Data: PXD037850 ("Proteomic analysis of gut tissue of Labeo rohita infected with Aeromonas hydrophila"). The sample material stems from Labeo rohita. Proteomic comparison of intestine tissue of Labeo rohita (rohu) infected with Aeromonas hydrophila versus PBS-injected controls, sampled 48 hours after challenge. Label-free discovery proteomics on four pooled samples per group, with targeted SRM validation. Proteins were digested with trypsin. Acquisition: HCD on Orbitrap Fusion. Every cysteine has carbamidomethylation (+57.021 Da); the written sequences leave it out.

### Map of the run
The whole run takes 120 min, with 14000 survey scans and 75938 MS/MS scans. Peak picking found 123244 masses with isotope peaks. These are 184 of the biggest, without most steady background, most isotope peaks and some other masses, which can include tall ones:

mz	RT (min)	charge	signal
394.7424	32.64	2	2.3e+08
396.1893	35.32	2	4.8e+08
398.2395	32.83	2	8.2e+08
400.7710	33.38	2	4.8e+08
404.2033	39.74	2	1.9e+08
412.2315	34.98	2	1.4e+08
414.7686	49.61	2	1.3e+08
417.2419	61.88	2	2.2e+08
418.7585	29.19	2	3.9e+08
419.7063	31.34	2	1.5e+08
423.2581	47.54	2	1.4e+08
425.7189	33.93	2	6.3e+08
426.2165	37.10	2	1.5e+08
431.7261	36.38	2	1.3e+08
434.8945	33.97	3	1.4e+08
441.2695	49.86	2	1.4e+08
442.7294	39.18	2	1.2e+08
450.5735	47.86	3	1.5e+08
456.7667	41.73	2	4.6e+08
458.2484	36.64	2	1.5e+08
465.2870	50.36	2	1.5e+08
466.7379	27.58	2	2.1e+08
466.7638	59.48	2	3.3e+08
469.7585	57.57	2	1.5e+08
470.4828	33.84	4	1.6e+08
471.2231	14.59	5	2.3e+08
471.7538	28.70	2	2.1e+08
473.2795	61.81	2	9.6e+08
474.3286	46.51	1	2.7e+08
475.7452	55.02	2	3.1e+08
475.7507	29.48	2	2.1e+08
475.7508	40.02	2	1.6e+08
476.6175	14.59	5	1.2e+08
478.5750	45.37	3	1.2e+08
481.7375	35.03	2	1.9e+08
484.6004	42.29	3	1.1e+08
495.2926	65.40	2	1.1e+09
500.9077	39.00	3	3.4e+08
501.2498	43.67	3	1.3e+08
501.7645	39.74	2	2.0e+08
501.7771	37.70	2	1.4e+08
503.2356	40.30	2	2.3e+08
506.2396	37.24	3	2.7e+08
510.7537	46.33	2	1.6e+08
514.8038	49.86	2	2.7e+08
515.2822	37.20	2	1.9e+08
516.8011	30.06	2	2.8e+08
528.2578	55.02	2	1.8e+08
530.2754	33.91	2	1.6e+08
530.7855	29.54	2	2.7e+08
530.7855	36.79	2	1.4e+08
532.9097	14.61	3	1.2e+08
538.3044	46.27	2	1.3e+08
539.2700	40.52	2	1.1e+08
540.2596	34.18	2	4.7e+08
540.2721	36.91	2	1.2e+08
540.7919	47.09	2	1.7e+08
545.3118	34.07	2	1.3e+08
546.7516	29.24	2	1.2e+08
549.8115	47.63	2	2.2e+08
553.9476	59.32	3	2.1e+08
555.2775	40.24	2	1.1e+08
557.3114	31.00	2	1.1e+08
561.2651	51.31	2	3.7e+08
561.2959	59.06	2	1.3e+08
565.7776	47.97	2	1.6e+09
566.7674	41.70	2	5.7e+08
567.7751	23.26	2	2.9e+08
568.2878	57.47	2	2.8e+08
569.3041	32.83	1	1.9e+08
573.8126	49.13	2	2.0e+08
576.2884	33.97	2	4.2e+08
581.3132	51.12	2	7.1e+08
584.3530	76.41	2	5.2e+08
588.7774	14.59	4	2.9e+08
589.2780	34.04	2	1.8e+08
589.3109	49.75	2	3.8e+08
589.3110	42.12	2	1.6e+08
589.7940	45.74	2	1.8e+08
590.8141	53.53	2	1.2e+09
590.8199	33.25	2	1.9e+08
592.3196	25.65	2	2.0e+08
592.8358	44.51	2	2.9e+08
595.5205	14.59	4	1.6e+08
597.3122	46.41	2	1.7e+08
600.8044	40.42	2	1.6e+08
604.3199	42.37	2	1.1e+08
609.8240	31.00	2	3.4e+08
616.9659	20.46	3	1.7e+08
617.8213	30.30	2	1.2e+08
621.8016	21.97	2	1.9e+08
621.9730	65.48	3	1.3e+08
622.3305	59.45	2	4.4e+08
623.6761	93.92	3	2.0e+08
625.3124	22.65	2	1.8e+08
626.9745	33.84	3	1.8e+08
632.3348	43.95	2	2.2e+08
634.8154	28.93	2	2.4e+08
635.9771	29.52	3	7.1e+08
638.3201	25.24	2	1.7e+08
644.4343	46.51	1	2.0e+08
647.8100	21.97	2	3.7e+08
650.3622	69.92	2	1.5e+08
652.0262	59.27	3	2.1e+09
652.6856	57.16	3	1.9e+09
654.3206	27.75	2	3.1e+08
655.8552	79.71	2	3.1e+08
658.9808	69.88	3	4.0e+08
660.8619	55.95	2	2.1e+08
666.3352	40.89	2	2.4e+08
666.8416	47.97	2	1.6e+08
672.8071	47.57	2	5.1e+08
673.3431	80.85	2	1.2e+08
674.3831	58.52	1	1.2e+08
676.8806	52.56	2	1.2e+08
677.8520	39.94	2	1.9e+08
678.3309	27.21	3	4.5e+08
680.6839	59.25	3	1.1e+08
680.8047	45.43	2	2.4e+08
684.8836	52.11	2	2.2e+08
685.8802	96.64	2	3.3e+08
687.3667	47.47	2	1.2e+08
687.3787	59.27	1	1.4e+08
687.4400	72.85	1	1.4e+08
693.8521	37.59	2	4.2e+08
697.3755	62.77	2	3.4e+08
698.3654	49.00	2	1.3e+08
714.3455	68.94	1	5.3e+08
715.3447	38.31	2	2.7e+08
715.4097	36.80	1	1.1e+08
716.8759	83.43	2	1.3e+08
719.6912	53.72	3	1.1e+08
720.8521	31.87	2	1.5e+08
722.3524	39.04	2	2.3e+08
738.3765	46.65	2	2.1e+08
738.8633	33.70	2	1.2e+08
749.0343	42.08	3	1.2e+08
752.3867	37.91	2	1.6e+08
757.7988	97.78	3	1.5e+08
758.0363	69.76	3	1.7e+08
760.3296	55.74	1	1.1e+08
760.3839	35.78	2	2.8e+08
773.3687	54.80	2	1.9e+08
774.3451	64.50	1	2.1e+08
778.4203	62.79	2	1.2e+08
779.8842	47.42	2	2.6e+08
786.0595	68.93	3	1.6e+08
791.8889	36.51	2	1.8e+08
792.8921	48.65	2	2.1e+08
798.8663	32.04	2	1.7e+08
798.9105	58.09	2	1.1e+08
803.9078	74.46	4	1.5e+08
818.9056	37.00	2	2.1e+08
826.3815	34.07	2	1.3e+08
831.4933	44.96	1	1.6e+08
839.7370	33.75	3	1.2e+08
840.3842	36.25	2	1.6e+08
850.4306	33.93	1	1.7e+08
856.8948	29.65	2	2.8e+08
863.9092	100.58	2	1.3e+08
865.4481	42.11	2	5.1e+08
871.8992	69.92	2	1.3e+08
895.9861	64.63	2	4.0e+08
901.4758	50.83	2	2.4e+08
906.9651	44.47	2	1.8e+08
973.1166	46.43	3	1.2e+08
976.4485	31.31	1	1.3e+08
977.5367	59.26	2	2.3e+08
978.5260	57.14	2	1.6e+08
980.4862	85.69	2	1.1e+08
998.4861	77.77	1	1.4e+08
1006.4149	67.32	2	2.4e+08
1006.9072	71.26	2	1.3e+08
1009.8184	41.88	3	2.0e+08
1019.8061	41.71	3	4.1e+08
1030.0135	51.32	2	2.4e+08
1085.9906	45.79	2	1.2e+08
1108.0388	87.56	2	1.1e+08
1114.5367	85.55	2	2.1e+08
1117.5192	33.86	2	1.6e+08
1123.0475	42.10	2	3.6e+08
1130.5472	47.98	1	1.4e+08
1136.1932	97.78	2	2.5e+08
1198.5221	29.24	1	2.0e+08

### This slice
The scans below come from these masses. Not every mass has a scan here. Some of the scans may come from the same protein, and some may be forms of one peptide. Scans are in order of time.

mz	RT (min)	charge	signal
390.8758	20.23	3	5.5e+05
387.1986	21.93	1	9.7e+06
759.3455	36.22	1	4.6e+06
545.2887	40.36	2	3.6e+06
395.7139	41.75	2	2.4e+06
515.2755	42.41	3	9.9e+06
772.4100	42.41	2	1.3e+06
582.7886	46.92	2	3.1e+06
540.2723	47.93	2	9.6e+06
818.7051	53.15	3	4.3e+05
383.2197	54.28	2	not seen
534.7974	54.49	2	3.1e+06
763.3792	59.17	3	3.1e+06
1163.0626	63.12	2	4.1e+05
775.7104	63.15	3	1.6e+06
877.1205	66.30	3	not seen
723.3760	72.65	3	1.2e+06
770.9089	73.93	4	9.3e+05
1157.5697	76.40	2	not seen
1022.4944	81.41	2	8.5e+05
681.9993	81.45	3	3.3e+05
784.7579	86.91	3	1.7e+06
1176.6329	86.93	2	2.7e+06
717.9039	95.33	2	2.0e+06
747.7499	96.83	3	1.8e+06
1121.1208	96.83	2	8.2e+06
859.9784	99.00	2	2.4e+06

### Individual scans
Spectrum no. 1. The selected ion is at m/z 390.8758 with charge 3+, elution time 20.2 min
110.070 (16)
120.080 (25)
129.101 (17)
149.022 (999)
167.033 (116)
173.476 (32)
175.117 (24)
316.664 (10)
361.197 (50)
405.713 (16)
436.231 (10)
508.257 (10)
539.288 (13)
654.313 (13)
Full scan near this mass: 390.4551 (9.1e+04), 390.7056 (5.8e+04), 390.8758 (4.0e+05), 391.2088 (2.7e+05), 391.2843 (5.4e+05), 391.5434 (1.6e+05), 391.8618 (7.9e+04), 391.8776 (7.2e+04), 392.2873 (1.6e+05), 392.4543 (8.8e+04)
Potential peptides:
1. RPVADRDWR (90%)
Fragment ions: 361.197 y2, 175.117 y1, 405.713 b7++, 539.288 b5, 316.664 y4++

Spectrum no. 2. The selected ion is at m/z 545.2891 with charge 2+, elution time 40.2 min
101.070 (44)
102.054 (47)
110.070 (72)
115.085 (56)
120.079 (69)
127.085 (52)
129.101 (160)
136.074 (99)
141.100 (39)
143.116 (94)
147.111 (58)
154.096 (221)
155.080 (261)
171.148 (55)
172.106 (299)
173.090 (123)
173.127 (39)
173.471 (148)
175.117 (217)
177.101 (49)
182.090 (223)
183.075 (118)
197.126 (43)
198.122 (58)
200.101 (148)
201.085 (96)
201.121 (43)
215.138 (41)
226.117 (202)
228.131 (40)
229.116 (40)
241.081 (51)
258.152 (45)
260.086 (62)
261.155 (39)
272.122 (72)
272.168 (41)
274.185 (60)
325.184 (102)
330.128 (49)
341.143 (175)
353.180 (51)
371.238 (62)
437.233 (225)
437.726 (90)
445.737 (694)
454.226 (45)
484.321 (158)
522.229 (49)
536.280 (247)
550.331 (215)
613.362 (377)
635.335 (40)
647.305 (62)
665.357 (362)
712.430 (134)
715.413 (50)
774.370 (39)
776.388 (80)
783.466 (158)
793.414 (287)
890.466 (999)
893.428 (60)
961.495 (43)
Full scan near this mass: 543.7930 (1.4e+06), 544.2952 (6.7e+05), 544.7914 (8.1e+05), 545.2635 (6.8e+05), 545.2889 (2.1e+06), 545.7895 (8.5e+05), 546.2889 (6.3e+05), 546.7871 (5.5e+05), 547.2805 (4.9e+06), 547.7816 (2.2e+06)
Potential peptides:
1. QAPQDIYVR (99%)
Fragment ions: 890.466 y7, 445.737 y7++, 665.357 y5, 172.106 a2, 793.414 y6, 536.280 parent-H2O++, 182.090 b2-H2O, 175.117 y1, 550.331 y4, 226.117 internal PQ, 341.143 internal PQD, 200.101 b2, 183.075 b2-NH3, 136.074 imm(Y), 776.388 y6-NH3, 274.185 y2, 198.122 internal PQ-CO, 522.229 b5-H2O, 454.226 internal PQDI, 101.070 a1, 201.121 internal DI-CO, 961.495 y8, 229.116 internal DI

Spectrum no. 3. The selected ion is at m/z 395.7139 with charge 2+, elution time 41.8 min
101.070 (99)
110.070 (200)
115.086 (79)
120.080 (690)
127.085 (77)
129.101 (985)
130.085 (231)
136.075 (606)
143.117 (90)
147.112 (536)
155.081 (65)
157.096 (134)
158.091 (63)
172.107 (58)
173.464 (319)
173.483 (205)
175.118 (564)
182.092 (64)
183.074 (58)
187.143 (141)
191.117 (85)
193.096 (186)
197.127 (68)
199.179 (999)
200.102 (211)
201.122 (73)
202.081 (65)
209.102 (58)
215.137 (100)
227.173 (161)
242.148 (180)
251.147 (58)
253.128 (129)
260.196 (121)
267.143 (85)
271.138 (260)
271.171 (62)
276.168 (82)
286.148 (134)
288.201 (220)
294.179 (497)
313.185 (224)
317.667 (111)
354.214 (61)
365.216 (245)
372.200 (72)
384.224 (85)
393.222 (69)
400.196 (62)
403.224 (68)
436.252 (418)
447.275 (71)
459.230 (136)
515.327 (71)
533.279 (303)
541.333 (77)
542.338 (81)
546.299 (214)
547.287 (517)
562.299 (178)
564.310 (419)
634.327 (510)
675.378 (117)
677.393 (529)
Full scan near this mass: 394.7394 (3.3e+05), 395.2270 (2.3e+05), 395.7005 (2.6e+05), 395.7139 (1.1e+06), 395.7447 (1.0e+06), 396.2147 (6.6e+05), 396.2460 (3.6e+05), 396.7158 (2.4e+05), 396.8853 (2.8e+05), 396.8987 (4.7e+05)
Potential peptides: unknown

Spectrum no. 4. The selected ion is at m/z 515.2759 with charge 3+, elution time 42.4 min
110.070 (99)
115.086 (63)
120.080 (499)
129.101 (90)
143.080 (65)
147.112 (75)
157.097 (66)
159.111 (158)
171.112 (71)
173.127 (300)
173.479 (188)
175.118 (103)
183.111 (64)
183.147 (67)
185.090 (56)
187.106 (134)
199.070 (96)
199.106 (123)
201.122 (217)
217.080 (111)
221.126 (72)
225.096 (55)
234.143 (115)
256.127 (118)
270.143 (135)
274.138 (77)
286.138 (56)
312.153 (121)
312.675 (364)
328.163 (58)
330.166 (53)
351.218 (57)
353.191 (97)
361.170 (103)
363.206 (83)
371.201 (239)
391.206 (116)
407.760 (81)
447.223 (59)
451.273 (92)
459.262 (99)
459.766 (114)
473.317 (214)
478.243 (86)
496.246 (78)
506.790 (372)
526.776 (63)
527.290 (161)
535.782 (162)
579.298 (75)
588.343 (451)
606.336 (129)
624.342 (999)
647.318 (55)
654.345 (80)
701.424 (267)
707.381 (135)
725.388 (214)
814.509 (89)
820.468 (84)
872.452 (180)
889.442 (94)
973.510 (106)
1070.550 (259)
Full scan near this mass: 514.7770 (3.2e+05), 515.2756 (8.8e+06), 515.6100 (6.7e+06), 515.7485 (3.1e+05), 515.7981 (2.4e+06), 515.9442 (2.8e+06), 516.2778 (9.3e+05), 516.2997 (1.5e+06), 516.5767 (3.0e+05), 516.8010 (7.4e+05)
Potential peptides:
1. LSSVSPTFTPGVHSK (99%)
Fragment ions: 624.342 y6, 120.080 imm(F), 312.675 y6++, 173.127 a2, 1070.550 y10, 371.201 y3, 201.122 b2, 725.388 y7, 872.452 y8, 535.782 y10++, 527.290 y5, 159.111 internal SV-CO, 707.381 y7-H2O, 270.143 b3-H2O, 187.106 internal SV, 606.336 y6-H2O, 199.106 internal PT, 256.127 internal TPG, 391.206 internal PGVH, 234.143 y2, 973.510 y9, 361.170 internal SSVS, 110.070 imm(H), 353.191 y3-H2O, 129.101 y1-H2O, 654.345 b7-H2O, 274.138 internal SSV, 147.112 y1, 579.298 y11++, 171.112 internal PT-CO, 157.097 internal GV, 183.111 b2-H2O, 526.776 y10-H2O++, 447.223 internal PTFT, 185.090 internal SP, 286.138 internal SPT, 225.096 internal HS

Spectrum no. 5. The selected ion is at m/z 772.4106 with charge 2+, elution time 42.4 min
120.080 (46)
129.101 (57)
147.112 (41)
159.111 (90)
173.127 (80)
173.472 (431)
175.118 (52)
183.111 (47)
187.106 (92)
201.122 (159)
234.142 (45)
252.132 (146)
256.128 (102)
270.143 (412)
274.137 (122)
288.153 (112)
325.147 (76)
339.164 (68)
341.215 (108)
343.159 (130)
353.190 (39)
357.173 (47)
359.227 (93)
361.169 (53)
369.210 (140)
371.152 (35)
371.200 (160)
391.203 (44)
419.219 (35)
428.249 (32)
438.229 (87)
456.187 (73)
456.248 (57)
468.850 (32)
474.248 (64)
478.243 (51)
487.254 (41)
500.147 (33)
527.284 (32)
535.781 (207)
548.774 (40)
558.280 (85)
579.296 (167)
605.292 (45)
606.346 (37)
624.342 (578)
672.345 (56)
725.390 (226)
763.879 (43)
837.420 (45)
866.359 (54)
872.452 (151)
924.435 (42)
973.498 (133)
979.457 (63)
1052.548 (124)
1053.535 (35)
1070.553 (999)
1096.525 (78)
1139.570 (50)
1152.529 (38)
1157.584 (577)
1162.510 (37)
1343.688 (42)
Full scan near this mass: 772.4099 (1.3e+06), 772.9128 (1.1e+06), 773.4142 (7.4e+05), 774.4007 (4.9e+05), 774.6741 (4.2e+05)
Same neutral mass as scan 4, in a different charge state and at about the same time. Shared peaks include that scan's y5, y6, y7, y8, y9, y10, y10++ and y11++.
Potential peptides:
1. LSSVSPTFTPGVHSK (99%)
Fragment ions: 1070.553 y10, 624.342 y6, 1157.584 y11, 270.143 b3-H2O, 725.390 y7, 535.781 y10++, 579.296 y11++, 371.200 y3, 201.122 b2, 872.452 y8, 369.210 b4-H2O, 973.498 y9, 1052.548 y10-H2O, 274.137 internal SSV, 288.153 b3, 256.128 internal TPG, 187.106 internal SV, 159.111 internal SV-CO, 173.127 a2, 474.248 b5, 129.101 y1-H2O, 672.345 b7, 361.169 internal SSVS, 478.243 y9-H2O++, 1139.570 y11-H2O, 183.111 b2-H2O, 120.080 imm(F), 234.142 y2, 391.203 internal PGVH, 763.879 parent-NH3++, 1343.688 y13, 487.254 y9++, 147.112 y1, 353.190 y3-H2O, 1053.535 y10-NH3, 527.284 y5

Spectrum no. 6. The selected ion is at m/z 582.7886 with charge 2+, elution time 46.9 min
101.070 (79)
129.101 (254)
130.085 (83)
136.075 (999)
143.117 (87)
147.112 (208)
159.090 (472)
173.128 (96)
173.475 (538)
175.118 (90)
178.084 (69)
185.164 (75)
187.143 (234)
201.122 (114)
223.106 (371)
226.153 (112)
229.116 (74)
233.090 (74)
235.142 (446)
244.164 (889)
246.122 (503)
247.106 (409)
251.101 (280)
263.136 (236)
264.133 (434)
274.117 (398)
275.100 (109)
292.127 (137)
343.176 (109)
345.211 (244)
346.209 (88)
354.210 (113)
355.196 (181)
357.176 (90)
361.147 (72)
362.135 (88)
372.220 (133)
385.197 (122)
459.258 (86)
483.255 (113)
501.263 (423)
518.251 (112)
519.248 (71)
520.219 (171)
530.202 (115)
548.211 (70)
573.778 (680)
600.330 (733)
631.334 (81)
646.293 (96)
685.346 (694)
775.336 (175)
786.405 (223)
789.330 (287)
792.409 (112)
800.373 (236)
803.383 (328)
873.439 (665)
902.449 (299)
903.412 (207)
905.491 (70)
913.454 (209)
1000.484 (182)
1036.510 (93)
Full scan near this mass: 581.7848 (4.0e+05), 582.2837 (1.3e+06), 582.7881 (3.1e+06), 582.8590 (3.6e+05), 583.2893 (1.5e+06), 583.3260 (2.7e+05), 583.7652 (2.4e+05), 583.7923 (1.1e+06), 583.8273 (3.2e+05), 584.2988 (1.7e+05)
Potential peptides:
1. QYSWVEQPK (99%)
Fragment ions: 136.075 imm(Y), 244.164 y2, 600.330 y5, 573.778 parent-H2O++, 873.439 y7, 159.090 imm(W), 264.133 a2, 501.263 y4, 274.117 b2-H2O, 129.101 y1-H2O, 786.405 y6, 147.112 y1, 355.196 y3-NH3, 775.336 b6-H2O, 292.127 b2, 372.220 y3, 385.197 y6-NH3++, 201.122 internal VE-CO, 354.210 y3-H2O, 483.255 y4-H2O, 226.153 y2-H2O, 275.100 b2-NH3, 646.293 b5-H2O, 1036.510 y8, 357.176 internal VEQ, 362.135 b3-NH3, 130.085 y1-NH3, 101.070 a1, 229.116 internal VE, 361.147 b3-H2O, 548.211 b4-NH3
Likely co-fragmented peptide: YSLDPENPTK (2+), giving 251.101 b2, 345.211 y3, 685.346 y6, 800.373 y7, 913.454 y8, 1000.484 y9

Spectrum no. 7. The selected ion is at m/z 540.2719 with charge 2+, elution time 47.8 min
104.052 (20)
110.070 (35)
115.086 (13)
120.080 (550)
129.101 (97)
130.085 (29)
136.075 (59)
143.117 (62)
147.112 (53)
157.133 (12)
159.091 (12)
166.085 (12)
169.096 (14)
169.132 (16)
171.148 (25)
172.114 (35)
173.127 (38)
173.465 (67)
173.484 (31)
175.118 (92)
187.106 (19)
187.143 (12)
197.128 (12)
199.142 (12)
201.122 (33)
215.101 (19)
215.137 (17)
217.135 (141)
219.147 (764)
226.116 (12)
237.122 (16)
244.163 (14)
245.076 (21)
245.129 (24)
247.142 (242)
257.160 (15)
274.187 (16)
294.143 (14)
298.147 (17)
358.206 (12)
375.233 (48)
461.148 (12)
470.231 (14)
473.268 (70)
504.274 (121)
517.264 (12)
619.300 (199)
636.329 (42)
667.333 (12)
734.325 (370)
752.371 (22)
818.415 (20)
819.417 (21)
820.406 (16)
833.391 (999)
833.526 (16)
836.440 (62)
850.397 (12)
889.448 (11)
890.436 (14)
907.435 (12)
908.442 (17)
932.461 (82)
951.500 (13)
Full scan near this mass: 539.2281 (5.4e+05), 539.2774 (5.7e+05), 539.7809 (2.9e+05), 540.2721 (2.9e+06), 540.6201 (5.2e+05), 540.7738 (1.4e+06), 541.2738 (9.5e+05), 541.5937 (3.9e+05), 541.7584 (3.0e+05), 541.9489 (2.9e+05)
Potential peptides:
1. FVVDDETVR (99%)
Fragment ions: 833.391 y7, 219.147 a2, 120.080 imm(F), 734.325 y6, 247.142 b2, 619.300 y5, 504.274 y4, 175.118 y1, 932.461 y8, 375.233 y3, 173.127 internal TV-CO, 201.122 internal TV, 171.148 internal VV-CO, 245.076 internal DE, 215.101 internal VD, 187.106 internal VD-CO, 274.187 y2, 257.160 y2-NH3, 461.148 internal DDET, 358.206 y3-NH3, 199.142 internal VV

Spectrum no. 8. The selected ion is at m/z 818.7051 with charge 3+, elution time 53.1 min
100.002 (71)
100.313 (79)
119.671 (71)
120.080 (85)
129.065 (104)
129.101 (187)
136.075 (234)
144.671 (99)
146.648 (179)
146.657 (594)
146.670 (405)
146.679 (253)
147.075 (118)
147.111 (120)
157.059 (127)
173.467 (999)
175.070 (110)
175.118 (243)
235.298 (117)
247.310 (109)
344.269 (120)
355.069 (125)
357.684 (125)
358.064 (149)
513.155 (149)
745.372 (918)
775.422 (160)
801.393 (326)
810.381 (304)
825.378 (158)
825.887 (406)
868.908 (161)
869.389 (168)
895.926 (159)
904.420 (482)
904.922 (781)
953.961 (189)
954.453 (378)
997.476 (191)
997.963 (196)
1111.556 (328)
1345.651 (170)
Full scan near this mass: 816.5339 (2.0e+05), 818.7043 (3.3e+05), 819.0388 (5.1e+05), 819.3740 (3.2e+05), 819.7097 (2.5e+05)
Potential peptides:
1. SSDGNSVASCPPQHLSTYFQGSK (90%)
Fragment ions: 745.372 y13++, 904.922 y16++ isotope, 904.420 y16++, 136.075 imm(Y), 997.476 y18++, 953.961 y17++, 129.101 y1-H2O, 868.908 y15++, 895.926 y16-NH3++, 825.378 y14++, 157.059 b2-H2O, 147.111 y1, 147.075 a2, 175.070 b2, 120.080 imm(F)

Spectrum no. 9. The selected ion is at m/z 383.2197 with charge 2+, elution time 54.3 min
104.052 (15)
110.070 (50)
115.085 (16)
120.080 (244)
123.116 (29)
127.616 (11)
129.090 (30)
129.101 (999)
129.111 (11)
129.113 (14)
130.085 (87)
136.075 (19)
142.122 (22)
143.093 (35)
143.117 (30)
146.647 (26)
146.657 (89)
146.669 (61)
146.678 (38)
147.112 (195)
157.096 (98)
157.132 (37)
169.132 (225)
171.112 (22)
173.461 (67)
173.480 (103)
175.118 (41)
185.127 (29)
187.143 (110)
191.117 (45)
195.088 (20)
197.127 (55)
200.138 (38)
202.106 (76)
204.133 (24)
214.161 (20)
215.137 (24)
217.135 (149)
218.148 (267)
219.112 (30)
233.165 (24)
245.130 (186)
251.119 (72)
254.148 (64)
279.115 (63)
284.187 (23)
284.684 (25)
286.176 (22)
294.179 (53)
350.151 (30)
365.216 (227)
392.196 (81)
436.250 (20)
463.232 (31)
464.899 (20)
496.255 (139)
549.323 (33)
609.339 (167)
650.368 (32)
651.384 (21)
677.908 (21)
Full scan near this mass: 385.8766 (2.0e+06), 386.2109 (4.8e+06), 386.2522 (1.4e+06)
Potential peptides:
1. GVLMFAK (90%)
Fragment ions: 129.101 a2, 218.148 y2, 120.080 imm(F), 365.216 y3, 147.112 y1, 245.130 internal LM, 609.339 y5, 217.135 internal LM-CO, 496.255 y4, 157.096 b2, 130.085 y1-NH3, 392.196 internal LMF, 251.119 internal MF-CO, 279.115 internal MF, 191.117 internal FA-CO, 200.138 y2-H2O, 463.232 internal LMFA, 219.112 internal FA, 350.151 internal MFA, 104.052 imm(M)

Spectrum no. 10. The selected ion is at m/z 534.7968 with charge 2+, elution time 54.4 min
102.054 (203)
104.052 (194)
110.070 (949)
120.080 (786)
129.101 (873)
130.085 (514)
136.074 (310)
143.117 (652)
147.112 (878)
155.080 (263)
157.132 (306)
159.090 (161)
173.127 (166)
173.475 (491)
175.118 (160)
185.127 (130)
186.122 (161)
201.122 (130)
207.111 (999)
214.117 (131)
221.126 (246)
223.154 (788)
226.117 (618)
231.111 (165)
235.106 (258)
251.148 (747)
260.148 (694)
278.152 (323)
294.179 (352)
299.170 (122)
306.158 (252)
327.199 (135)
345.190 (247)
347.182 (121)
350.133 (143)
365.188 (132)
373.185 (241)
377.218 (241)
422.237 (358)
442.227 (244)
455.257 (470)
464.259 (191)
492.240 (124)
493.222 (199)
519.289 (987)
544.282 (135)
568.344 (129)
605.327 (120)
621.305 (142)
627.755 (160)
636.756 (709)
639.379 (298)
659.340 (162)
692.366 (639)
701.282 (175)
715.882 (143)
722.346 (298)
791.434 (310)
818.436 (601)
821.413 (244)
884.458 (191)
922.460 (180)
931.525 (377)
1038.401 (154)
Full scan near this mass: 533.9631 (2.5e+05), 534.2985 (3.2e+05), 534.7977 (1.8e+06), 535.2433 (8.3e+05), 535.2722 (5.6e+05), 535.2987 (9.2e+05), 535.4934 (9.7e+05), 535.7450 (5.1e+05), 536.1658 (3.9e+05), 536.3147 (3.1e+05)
Potential peptides:
1. HLNVLDVMK (99%)
Fragment ions: 110.070 imm(H), 147.112 y1, 129.101 y1-H2O, 223.154 a2, 251.148 b2, 692.366 b6, 818.436 y7, 130.085 y1-NH3, 931.525 y8, 278.152 y2, 791.434 b7, 442.227 internal NVLD, 377.218 y3, 104.052 imm(M), 464.259 b4, 327.199 internal LNV, 365.188 b3, 492.240 y4, 347.182 b3-H2O, 605.327 y5

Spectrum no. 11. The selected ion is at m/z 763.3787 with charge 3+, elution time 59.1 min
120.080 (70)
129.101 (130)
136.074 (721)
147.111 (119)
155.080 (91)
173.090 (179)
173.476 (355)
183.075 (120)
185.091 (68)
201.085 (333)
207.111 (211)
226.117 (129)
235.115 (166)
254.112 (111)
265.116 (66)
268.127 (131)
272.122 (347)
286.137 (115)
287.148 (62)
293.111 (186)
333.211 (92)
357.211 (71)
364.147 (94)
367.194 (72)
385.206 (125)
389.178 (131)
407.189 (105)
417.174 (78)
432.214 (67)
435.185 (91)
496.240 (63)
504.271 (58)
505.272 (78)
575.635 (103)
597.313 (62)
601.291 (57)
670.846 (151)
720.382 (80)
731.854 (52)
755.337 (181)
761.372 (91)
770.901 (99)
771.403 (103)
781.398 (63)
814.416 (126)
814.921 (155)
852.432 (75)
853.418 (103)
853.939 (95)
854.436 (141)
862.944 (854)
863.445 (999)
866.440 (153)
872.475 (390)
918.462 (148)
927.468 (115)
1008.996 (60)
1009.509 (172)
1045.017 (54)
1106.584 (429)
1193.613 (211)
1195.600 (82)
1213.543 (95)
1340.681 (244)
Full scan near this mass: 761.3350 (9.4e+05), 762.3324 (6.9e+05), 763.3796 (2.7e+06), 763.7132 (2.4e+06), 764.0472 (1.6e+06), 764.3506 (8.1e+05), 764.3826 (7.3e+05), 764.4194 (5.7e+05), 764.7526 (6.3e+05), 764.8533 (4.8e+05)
Potential peptides:
1. EAAYEPSTVFSPHPNSLQSVK (99%)
Fragment ions: 863.445 y16++ isotope, 862.944 y16++, 136.074 imm(Y), 1106.584 y10, 872.475 y8, 272.122 b3, 201.085 b2, 1340.681 y12, 1193.613 y11, 293.111 internal YE, 173.090 a2, 235.115 internal PH, 814.921 y15++ isotope, 670.846 y12++, 918.462 y17-H2O++, 854.436 y16-NH3++, 268.127 internal PST-H2O, 129.101 y1-H2O, 814.416 y15++, 385.206 internal PSTV, 183.075 b2-H2O, 147.111 y1, 927.468 y17++, 286.137 internal PST, 254.112 b3-H2O, 407.189 a4, 771.403 y14++ isotope, 770.901 y14++, 853.939 y16-H2O++, 364.147 internal AYE, 333.211 y3, 435.185 b4, 720.382 y13++, 505.272 y9++, 417.174 b4-H2O, 120.080 imm(F), 185.091 internal PS, 265.116 internal YE-CO, 597.313 y11++, 1008.996 y18++

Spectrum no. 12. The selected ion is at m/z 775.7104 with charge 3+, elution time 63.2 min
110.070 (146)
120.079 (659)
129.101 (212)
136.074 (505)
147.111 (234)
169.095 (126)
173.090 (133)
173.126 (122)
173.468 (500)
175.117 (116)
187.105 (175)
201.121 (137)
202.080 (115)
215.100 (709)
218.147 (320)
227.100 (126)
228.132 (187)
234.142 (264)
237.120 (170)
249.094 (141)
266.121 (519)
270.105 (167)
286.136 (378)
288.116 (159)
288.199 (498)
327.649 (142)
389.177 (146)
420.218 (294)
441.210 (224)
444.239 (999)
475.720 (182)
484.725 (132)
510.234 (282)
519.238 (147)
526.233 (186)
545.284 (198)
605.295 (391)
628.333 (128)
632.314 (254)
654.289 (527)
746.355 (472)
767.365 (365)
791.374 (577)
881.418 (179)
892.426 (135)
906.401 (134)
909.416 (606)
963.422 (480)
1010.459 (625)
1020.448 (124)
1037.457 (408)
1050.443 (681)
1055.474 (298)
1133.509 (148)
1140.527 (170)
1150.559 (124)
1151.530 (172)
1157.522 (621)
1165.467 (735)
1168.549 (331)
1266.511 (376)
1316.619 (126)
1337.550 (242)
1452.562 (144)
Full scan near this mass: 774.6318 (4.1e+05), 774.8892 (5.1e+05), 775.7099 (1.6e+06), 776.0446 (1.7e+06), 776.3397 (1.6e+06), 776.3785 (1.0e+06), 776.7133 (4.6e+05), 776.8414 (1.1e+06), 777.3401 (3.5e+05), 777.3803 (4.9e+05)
Potential peptides:
1. HQPYQLNSSLFTYNSTPEAK (99%)
Fragment ions: 444.239 y4, 120.079 imm(F), 1010.459 y9, 1157.522 y10, 909.416 y8, 654.289 b5, 266.121 b2, 136.074 imm(Y), 746.355 y7, 1037.457 b9-H2O, 286.136 internal STP, 767.365 b6, 1168.549 b10, 218.147 y2, 1055.474 b9, 632.314 y6, 147.111 y1, 441.210 b7++, 129.101 y1-H2O, 545.284 y5, 228.132 internal LN, 526.233 b4, 475.720 b8-H2O++, 881.418 b7, 1151.530 b10-NH3, 519.238 b9-H2O++, 110.070 imm(H), 389.177 internal QPY, 327.649 b5++, 249.094 b2-NH3, 201.121 y2-NH3, 484.725 b8++, 227.100 internal PE, 202.080 internal NS

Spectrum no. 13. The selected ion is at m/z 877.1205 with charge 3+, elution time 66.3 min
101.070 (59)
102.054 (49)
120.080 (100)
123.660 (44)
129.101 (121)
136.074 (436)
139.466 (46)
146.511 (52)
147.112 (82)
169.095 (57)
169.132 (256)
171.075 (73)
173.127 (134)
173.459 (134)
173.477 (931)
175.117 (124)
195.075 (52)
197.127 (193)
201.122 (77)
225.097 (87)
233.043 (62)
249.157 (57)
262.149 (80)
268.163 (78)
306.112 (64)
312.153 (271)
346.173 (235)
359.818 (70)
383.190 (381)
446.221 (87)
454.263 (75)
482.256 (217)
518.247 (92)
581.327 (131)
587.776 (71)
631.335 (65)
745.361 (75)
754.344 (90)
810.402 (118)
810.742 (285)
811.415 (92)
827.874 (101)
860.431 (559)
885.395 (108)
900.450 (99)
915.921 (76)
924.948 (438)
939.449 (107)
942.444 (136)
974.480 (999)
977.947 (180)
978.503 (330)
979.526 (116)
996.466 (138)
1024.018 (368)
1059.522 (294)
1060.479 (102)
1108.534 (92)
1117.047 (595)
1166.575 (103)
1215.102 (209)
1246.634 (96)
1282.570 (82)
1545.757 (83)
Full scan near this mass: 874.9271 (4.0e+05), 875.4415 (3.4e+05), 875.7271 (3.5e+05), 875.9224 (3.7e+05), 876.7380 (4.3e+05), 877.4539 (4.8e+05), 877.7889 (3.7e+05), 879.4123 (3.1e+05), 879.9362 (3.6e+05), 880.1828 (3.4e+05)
Potential peptides:
1. SIPVDAVVEPEGEIVRPPPQEESR (90%)
Fragment ions: 974.480 y17++, 1117.047 y20++, 860.431 y15++, 924.948 y16++, 383.190 internal PVDA, 1024.018 y18++, 1059.522 y19++, 312.153 internal PVD, 482.256 internal PVDAV, 1215.102 y22++, 173.127 a2, 581.327 internal PVDAVV, 175.117 y1, 939.449 y8, 1166.575 y21++, 1108.534 y20-NH3++, 262.149 y2, 201.122 b2, 101.070 imm(Q), 102.054 imm(E)

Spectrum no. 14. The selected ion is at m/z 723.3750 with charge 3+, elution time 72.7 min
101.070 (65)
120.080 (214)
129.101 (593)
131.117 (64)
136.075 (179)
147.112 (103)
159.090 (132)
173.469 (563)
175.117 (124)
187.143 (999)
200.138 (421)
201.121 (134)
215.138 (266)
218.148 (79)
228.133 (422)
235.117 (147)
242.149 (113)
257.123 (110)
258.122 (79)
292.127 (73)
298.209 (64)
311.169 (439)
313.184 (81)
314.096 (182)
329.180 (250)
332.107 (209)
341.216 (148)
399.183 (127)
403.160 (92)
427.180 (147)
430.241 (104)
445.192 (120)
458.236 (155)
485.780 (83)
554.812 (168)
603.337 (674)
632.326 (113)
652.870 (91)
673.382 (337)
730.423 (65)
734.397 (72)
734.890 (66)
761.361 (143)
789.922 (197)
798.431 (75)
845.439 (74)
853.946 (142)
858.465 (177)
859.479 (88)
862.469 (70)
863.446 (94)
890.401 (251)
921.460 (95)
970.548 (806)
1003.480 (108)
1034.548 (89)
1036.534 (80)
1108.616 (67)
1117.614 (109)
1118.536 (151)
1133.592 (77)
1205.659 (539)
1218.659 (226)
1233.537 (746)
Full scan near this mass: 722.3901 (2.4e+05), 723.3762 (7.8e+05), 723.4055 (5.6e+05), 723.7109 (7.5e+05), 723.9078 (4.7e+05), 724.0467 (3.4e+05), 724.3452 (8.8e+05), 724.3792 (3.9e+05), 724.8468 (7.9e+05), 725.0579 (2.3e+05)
Potential peptides:
1. ESDLQQYVPHLQNNTILR (99%)
Fragment ions: 603.337 y10++, 1205.659 y10, 311.169 internal NTI-H2O, 329.180 internal NTI, 332.107 b3, 789.922 y13-NH3++, 314.096 b3-H2O, 136.075 imm(Y), 858.465 y7, 554.812 y9++, 427.180 b4-H2O, 853.946 y14-NH3++, 175.117 y1, 445.192 b4, 652.870 y11++, 798.431 y13++, 734.397 y12++, 862.469 y14++, 1108.616 y9, 101.070 imm(Q), 730.423 y6

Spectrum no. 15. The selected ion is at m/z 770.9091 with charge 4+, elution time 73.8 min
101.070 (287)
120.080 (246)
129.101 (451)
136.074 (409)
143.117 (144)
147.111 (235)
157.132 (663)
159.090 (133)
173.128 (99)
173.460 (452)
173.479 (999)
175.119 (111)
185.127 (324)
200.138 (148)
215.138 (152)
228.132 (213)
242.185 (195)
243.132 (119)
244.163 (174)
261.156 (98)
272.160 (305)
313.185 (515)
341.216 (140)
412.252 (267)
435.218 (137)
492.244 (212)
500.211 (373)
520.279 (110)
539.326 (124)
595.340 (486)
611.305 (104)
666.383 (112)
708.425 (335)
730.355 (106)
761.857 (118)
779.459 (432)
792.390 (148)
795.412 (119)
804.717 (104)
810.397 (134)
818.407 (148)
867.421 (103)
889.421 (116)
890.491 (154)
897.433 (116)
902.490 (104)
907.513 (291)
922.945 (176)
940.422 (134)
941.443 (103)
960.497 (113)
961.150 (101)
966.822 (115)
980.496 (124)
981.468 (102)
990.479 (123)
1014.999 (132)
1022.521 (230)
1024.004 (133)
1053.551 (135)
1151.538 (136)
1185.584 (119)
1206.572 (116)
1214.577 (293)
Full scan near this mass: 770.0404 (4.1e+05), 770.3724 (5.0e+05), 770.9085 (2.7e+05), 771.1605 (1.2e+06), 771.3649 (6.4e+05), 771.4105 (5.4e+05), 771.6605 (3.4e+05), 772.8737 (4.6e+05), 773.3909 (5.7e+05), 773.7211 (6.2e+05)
Potential peptides:
1. AIQVIKPPSMLQEHEEQSQQAITAYLK (90%)
Fragment ions: 157.132 a2, 313.185 b3, 595.340 y5, 129.101 y1-H2O, 779.459 y7, 136.074 imm(Y), 708.425 y6, 185.127 b2, 1214.577 y21++, 907.513 y8, 101.070 imm(Q), 412.252 b4, 147.111 y1, 242.185 y2-H2O, 890.491 y8-NH3, 341.216 internal IQV, 1014.999 b18-NH3++

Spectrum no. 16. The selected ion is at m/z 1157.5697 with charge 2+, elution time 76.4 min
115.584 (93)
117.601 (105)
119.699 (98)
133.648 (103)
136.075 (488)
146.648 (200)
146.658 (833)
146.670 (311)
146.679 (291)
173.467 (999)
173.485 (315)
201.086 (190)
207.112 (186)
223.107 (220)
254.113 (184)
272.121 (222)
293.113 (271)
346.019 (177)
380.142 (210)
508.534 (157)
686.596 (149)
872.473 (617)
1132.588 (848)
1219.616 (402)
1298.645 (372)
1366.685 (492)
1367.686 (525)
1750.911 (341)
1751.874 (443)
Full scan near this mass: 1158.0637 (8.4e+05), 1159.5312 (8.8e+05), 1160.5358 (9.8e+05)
Potential peptides:
1. EAAYEPSTVFSPYPNSLQSVK (90%)
Fragment ions: 1132.588 y10, 872.473 y8, 1367.686 y12 isotope, 1366.685 y12, 136.075 imm(Y), 1219.616 y11, 272.121 b3, 201.086 b2, 254.113 b3-H2O

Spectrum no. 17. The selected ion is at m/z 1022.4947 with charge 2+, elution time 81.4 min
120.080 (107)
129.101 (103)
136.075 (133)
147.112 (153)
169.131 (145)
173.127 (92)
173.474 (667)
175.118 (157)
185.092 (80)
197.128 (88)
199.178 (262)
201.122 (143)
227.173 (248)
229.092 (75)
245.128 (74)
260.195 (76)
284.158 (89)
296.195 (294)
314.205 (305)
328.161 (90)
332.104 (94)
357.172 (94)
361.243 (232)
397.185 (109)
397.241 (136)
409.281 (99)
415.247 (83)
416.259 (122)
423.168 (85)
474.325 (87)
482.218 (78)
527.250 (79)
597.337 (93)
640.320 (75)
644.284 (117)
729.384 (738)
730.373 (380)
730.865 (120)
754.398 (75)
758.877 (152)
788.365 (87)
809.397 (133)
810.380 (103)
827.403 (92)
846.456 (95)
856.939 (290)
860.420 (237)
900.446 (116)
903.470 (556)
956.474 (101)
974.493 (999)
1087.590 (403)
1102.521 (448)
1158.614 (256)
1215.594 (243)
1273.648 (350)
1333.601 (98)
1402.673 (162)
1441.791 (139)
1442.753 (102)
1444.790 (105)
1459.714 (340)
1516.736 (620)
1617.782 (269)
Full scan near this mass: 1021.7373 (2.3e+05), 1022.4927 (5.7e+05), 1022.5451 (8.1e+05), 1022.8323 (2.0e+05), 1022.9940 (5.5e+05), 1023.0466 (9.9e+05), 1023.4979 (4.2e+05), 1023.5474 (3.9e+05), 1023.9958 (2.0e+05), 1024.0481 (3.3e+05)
Potential peptides:
1. EDSPVGPFLQNMPSEQIR (99%)
Fragment ions: 729.384 y6, 1516.736 y13, 1102.521 y9, 730.373 y12++, 1459.714 y12, 856.939 y15++, 1215.594 y10, 860.420 y7, 175.118 y1, 758.877 y13++, 416.259 y3, 900.446 y16++, 120.080 imm(F), 956.474 y8-H2O, 332.104 b3, 284.158 internal SPV
Likely co-fragmented peptide: LLSLTNEDALAGNEELTIK (2+), giving 147.112 y1, 227.173 b2, 260.195 y2, 314.205 b3, 361.243 y3, 474.325 y4, 903.470 y8, 1087.590 y10, 1273.648 y12, 1617.782 y15

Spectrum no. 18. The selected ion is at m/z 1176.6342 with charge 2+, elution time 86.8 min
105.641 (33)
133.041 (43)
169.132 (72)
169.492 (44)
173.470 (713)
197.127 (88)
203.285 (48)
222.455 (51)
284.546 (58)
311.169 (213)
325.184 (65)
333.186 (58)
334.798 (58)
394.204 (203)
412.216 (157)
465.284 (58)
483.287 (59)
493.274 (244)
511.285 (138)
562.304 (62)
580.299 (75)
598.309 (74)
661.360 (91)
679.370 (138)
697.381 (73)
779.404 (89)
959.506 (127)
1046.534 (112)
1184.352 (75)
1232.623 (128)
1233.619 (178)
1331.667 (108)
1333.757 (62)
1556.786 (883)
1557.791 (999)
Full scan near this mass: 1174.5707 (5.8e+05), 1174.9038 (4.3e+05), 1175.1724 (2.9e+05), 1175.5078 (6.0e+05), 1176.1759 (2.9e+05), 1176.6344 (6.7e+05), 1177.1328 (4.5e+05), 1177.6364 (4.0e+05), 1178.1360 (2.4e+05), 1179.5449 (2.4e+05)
Potential peptides:
1. VSVPVNTVPQVWSPTSDIIASR (90%)
Fragment ions: 1557.791 y14 isotope, 1556.786 y14, 311.169 internal PVN, 1233.619 y11 isotope, 412.216 internal PVNT, 511.285 internal PVNTV, 679.370 b7-H2O, 1232.623 y11, 959.506 y9, 1046.534 y10, 1331.667 y12, 697.381 b7, 325.184 internal VPQ, 333.186 y3

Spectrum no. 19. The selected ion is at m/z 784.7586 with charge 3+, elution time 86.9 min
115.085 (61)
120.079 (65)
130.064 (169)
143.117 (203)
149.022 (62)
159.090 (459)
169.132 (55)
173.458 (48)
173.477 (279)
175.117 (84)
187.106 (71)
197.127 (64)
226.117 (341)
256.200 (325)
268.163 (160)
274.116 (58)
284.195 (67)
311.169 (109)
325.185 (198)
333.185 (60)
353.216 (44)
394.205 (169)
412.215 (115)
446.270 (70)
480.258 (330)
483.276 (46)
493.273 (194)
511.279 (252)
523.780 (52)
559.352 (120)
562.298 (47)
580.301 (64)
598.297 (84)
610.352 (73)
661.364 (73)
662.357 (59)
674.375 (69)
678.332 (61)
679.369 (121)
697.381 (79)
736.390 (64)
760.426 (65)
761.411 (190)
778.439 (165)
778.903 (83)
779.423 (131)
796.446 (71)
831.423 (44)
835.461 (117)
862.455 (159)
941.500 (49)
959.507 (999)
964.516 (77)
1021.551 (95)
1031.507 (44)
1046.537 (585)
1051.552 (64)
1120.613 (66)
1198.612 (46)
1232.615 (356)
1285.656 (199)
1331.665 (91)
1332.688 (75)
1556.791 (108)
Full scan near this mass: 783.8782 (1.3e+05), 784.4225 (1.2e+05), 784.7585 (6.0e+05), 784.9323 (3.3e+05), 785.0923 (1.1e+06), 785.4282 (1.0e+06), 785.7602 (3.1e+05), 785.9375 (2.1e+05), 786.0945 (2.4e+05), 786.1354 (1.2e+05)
Same neutral mass as scan 18, in a different charge state and at about the same time. The peaks in common include scan 18's b7, y3, y9, y10, y11 and y14.
Potential peptides:
1. VSVPVNTVPQVWSPTSDIIASR (99%)
Fragment ions: 959.507 y9, 1046.537 y10, 159.090 imm(W), 1232.615 y11, 226.117 internal PQ, 480.258 y9++, 325.185 internal VPQ, 761.411 y7, 778.439 b8-H2O, 268.163 b3-H2O, 862.455 y8, 779.423 b8-NH3, 679.369 b7-H2O, 559.352 y5, 412.215 internal PVNT, 311.169 internal PVN, 1556.791 y14, 1021.551 b10, 598.297 internal PQVWS, 175.117 y1, 778.903 y14++, 697.381 b7, 796.446 b8, 187.106 b2, 446.270 y4, 674.375 y6, 197.127 internal VP, 333.185 y3, 274.116 internal WS, 169.132 internal VP-CO, 941.500 y9-H2O

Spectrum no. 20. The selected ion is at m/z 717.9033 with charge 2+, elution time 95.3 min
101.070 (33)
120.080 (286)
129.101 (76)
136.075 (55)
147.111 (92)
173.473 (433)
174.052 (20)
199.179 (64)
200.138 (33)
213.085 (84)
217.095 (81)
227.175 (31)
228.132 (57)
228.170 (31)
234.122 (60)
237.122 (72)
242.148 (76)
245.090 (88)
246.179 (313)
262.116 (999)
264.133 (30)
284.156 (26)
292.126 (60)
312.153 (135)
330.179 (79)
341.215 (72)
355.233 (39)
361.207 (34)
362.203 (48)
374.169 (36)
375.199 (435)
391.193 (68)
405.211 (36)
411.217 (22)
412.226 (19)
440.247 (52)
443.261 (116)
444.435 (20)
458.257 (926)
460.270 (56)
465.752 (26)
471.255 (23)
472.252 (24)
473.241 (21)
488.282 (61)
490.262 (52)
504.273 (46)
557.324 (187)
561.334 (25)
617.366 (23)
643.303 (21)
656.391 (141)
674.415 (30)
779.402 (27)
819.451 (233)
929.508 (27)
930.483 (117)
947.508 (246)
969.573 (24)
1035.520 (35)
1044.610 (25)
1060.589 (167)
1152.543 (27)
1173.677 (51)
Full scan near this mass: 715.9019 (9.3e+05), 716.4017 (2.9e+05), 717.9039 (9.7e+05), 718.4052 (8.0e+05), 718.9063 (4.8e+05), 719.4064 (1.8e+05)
Potential peptides:
1. FNLLQYVVPDVK (99%)
Fragment ions: 262.116 b2, 458.257 y4, 375.199 b3, 246.179 y2, 120.080 imm(F), 947.508 y8, 819.451 y7, 557.324 y5, 1060.589 y9, 656.391 y6, 312.153 internal VPD, 930.483 y8-NH3, 147.111 y1, 245.090 b2-NH3, 213.085 internal PD, 242.148 internal LQ, 129.101 y1-H2O, 341.215 internal NLL, 391.193 internal QYV, 199.179 internal LL-CO, 488.282 b4, 234.122 a2, 292.126 internal QY, 228.132 internal NL, 136.075 imm(Y), 490.262 internal QYVV, 440.247 y4-H2O, 1173.677 y10, 362.203 internal YVV, 504.273 internal LQYV, 355.233 internal LLQ, 405.211 internal LQY, 361.207 y3, 101.070 imm(Q), 200.138 internal NL-CO, 228.170 y2-H2O, 227.175 internal LL, 264.133 internal QY-CO, 929.508 y8-H2O, 779.402 b6, 471.255 b4-NH3, 411.217 internal VVPD

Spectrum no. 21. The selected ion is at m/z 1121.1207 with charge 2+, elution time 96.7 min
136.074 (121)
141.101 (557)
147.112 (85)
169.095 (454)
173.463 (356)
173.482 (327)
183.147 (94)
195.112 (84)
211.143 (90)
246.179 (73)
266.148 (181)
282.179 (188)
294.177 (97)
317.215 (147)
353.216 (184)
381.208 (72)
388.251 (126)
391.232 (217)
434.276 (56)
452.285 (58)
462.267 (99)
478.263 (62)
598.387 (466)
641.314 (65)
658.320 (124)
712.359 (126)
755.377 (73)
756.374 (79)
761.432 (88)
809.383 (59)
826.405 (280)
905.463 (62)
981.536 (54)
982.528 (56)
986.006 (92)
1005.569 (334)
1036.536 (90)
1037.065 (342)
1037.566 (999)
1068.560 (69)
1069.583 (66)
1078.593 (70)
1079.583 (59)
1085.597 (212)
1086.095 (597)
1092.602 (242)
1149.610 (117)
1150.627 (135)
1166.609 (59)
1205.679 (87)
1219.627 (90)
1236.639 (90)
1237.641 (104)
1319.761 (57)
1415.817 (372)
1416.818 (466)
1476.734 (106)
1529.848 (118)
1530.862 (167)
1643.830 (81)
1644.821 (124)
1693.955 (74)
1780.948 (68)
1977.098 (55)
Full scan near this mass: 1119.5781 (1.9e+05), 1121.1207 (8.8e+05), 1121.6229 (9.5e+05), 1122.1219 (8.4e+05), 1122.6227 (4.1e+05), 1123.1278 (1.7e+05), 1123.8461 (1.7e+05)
Potential peptides:
1. APPPVSYNPILSPFYPLAAVK (99%)
Fragment ions: 141.101 a2, 1416.818 y13 isotope, 598.387 y6, 169.095 b2, 1415.817 y13, 1037.065 y19++, 1005.569 y9, 826.405 b8, 1092.602 y10, 391.232 internal PPPV, 1085.597 y20++, 282.179 internal PLA, 353.216 internal PLAA, 266.148 b3, 1530.862 y14 isotope, 317.215 y3, 388.251 y4, 712.359 b7, 1644.821 b15 isotope, 136.074 imm(Y), 1529.848 y14, 1149.610 b11, 1237.641 b12 isotope, 462.267 b5, 294.177 internal PPV, 183.147 internal PI-CO, 211.143 internal PI, 1219.627 b12-NH3, 1036.536 b10, 1236.639 b12, 1205.679 y11, 147.112 y1, 195.112 internal PP, 1643.830 b15, 246.179 y2, 381.208 internal PPVS, 478.263 internal PPPVS, 809.383 b8-NH3, 452.285 internal PLAAV

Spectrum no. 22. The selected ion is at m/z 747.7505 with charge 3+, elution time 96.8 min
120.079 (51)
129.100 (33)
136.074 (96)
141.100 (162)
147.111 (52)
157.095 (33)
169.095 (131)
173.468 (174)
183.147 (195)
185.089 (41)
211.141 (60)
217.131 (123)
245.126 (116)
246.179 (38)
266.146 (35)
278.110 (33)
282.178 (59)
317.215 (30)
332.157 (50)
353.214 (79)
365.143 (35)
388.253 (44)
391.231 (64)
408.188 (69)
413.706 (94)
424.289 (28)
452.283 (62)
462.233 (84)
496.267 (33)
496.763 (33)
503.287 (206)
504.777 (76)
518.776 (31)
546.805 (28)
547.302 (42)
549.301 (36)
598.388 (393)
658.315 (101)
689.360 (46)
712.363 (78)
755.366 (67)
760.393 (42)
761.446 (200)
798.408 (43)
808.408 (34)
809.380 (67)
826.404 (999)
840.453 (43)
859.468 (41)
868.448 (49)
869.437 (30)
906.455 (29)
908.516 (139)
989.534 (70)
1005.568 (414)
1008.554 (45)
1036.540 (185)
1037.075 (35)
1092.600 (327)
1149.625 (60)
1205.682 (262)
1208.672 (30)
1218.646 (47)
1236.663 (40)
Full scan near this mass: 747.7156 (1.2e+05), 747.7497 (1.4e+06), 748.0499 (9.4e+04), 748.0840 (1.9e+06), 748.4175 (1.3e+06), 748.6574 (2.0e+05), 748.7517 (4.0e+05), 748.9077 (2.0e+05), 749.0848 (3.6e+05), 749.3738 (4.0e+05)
Same neutral mass as scan 21, at another charge and at about the same time. Shared peaks include scan 21's y2, y3, y4, y6, y9, y10, y11 and y19++.
Potential peptides:
1. APPPVSYNPILSPFYPLAAVK (99%)
Fragment ions: 826.404 b8, 1005.568 y9, 598.388 y6, 1092.600 y10, 1205.682 y11, 503.287 y9++, 761.446 y7, 183.147 internal PI-CO, 1036.540 b10, 141.100 a2, 908.516 y8, 169.095 b2, 217.131 internal PF-CO, 245.126 internal PF, 658.315 internal PPVSYN, 136.074 imm(Y), 353.214 internal PLAA, 712.363 b7, 408.188 internal PFY, 809.380 b8-NH3, 391.231 internal PPPV, 452.283 internal PLAAV, 1149.625 b11, 211.141 internal PI, 282.178 internal PLA, 147.111 y1, 120.079 imm(F), 332.157 internal SPF, 1218.646 b12-H2O, 689.360 internal PFYPLA, 388.253 y4, 798.408 a8, 185.089 internal SP, 1236.663 b12, 246.179 y2, 549.301 b6, 266.146 b3, 1037.075 y19++, 365.143 internal SYN, 157.095 internal SP-CO, 129.100 y1-H2O, 278.110 internal YN, 317.215 y3, 546.805 y10++

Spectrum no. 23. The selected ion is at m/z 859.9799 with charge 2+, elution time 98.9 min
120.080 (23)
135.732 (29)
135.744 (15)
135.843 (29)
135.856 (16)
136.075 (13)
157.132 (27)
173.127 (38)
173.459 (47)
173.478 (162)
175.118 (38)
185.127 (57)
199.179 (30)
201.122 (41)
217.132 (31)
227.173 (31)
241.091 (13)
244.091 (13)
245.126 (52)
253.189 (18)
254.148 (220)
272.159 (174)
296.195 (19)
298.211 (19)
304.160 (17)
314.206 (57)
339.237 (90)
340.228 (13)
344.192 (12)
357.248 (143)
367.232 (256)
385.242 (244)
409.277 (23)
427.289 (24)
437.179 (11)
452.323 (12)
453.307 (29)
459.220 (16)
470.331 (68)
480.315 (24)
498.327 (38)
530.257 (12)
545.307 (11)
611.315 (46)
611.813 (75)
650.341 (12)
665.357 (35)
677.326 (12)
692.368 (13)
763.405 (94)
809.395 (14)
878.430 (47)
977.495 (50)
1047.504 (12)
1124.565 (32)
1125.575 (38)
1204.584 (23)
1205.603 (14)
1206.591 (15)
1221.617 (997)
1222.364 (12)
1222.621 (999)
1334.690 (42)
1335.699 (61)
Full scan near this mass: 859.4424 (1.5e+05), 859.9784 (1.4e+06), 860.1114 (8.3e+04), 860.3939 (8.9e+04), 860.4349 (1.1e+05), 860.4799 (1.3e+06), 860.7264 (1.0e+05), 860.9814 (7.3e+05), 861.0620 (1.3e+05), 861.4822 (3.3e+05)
Potential peptides:
1. LASLIPFVDAFQLER (99%)
Fragment ions: 1222.621 y10 isotope, 1221.617 y10, 367.232 b4-H2O, 385.242 b4, 254.148 b3-H2O, 272.159 b3, 357.248 a4, 763.405 y6, 470.331 a5, 1335.699 y11 isotope, 185.127 b2, 314.206 internal SLI, 245.126 internal PF, 977.495 y8, 878.430 y7, 611.315 y10++, 1334.690 y11, 201.122 internal SL, 1125.575 y9 isotope, 498.327 b5, 173.127 internal SL-CO, 175.118 y1, 1124.565 y9, 227.173 internal LI, 217.132 internal PF-CO, 199.179 internal LI-CO, 157.132 a2, 480.315 b5-H2O, 1204.584 y10-NH3, 120.080 imm(F), 296.195 internal SLI-H2O, 304.160 y2, 459.220 internal PFVD, 692.368 y5, 344.192 internal PFV, 530.257 internal PFVDA, 677.326 internal PFVDAF

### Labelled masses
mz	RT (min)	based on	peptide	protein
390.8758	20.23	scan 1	RPVADRDWR	EIF3A
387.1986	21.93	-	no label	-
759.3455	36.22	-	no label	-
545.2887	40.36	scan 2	QAPQDIYVR	Synaptopodin-2 (A0ABQ8N0C9)
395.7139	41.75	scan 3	no label	-
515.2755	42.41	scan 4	LSSVSPTFTPGVHSK	Synaptopodin-2 (A0ABQ8N0C9)
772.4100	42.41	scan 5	LSSVSPTFTPGVHSK	Synaptopodin-2 (A0ABQ8N0C9)
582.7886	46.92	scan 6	QYSWVEQPK	Synaptopodin-2 (A0ABQ8N0C9)
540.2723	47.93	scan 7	FVVDDETVR	Synaptopodin-2 (A0ABQ8N0C9)
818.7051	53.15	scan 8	SSDGNSVASCPPQHLSTYFQGSK	Synaptopodin-2 (A0ABQ8N0C9)
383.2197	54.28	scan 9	GVLMFAK	Synaptopodin-2 (A0ABQ8N0C9)
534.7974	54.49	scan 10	HLNVLDVMK	Synaptopodin-2 (A0ABQ8N0C9)
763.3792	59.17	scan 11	EAAYEPSTVFSPHPNSLQSVK	a variant or close relative of Synaptopodin-2 (A0ABQ8N0C9)
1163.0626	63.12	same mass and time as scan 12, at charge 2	HQPYQLNSSLFTYNSTPEAK	Synaptopodin-2 (A0ABQ8N0C9)
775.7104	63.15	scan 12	HQPYQLNSSLFTYNSTPEAK	Synaptopodin-2 (A0ABQ8N0C9)
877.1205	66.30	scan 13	SIPVDAVVEPEGEIVRPPPQEESR	Synaptopodin-2 (A0ABQ8N0C9)
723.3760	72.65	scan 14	ESDLQQYVPHLQNNTILR	EIF3A
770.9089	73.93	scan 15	AIQVIKPPSMLQEHEEQSQQAITAYLK	EIF3A
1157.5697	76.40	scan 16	EAAYEPSTVFSPYPNSLQSVK	Synaptopodin-2 (A0ABQ8N0C9)
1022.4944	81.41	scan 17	EDSPVGPFLQNMPSEQIR	EIF3A
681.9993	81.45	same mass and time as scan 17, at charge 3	EDSPVGPFLQNMPSEQIR	EIF3A
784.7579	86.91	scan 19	VSVPVNTVPQVWSPTSDIIASR	Synaptopodin-2 (A0ABQ8N0C9)
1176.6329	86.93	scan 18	VSVPVNTVPQVWSPTSDIIASR	Synaptopodin-2 (A0ABQ8N0C9)
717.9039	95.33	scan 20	FNLLQYVVPDVK	EIF3A
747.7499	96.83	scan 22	APPPVSYNPILSPFYPLAAVK	Synaptopodin-2 (A0ABQ8N0C9)
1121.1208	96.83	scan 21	APPPVSYNPILSPFYPLAAVK	Synaptopodin-2 (A0ABQ8N0C9)
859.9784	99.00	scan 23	LASLIPFVDAFQLER	EIF3A

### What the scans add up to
- Scans 1, 14, 15, 17, 20 and 23: 6 peptides of Eukaryotic translation initiation factor 3 subunit A (EIF3A, A0ABQ8M4C6). These scans cover residues 370-381, 414-431, 448-462, 496-513, 526-552 and 900-908 of its 1266 residues.
- Scans 2, 4, 5, 6, 7, 8, 9, 10, 11, 12, 13, 16, 18, 19, 21 and 22: 13 peptides of Synaptopodin-2 (H4Q32_005278, A0ABQ8N0C9) or of its close relatives.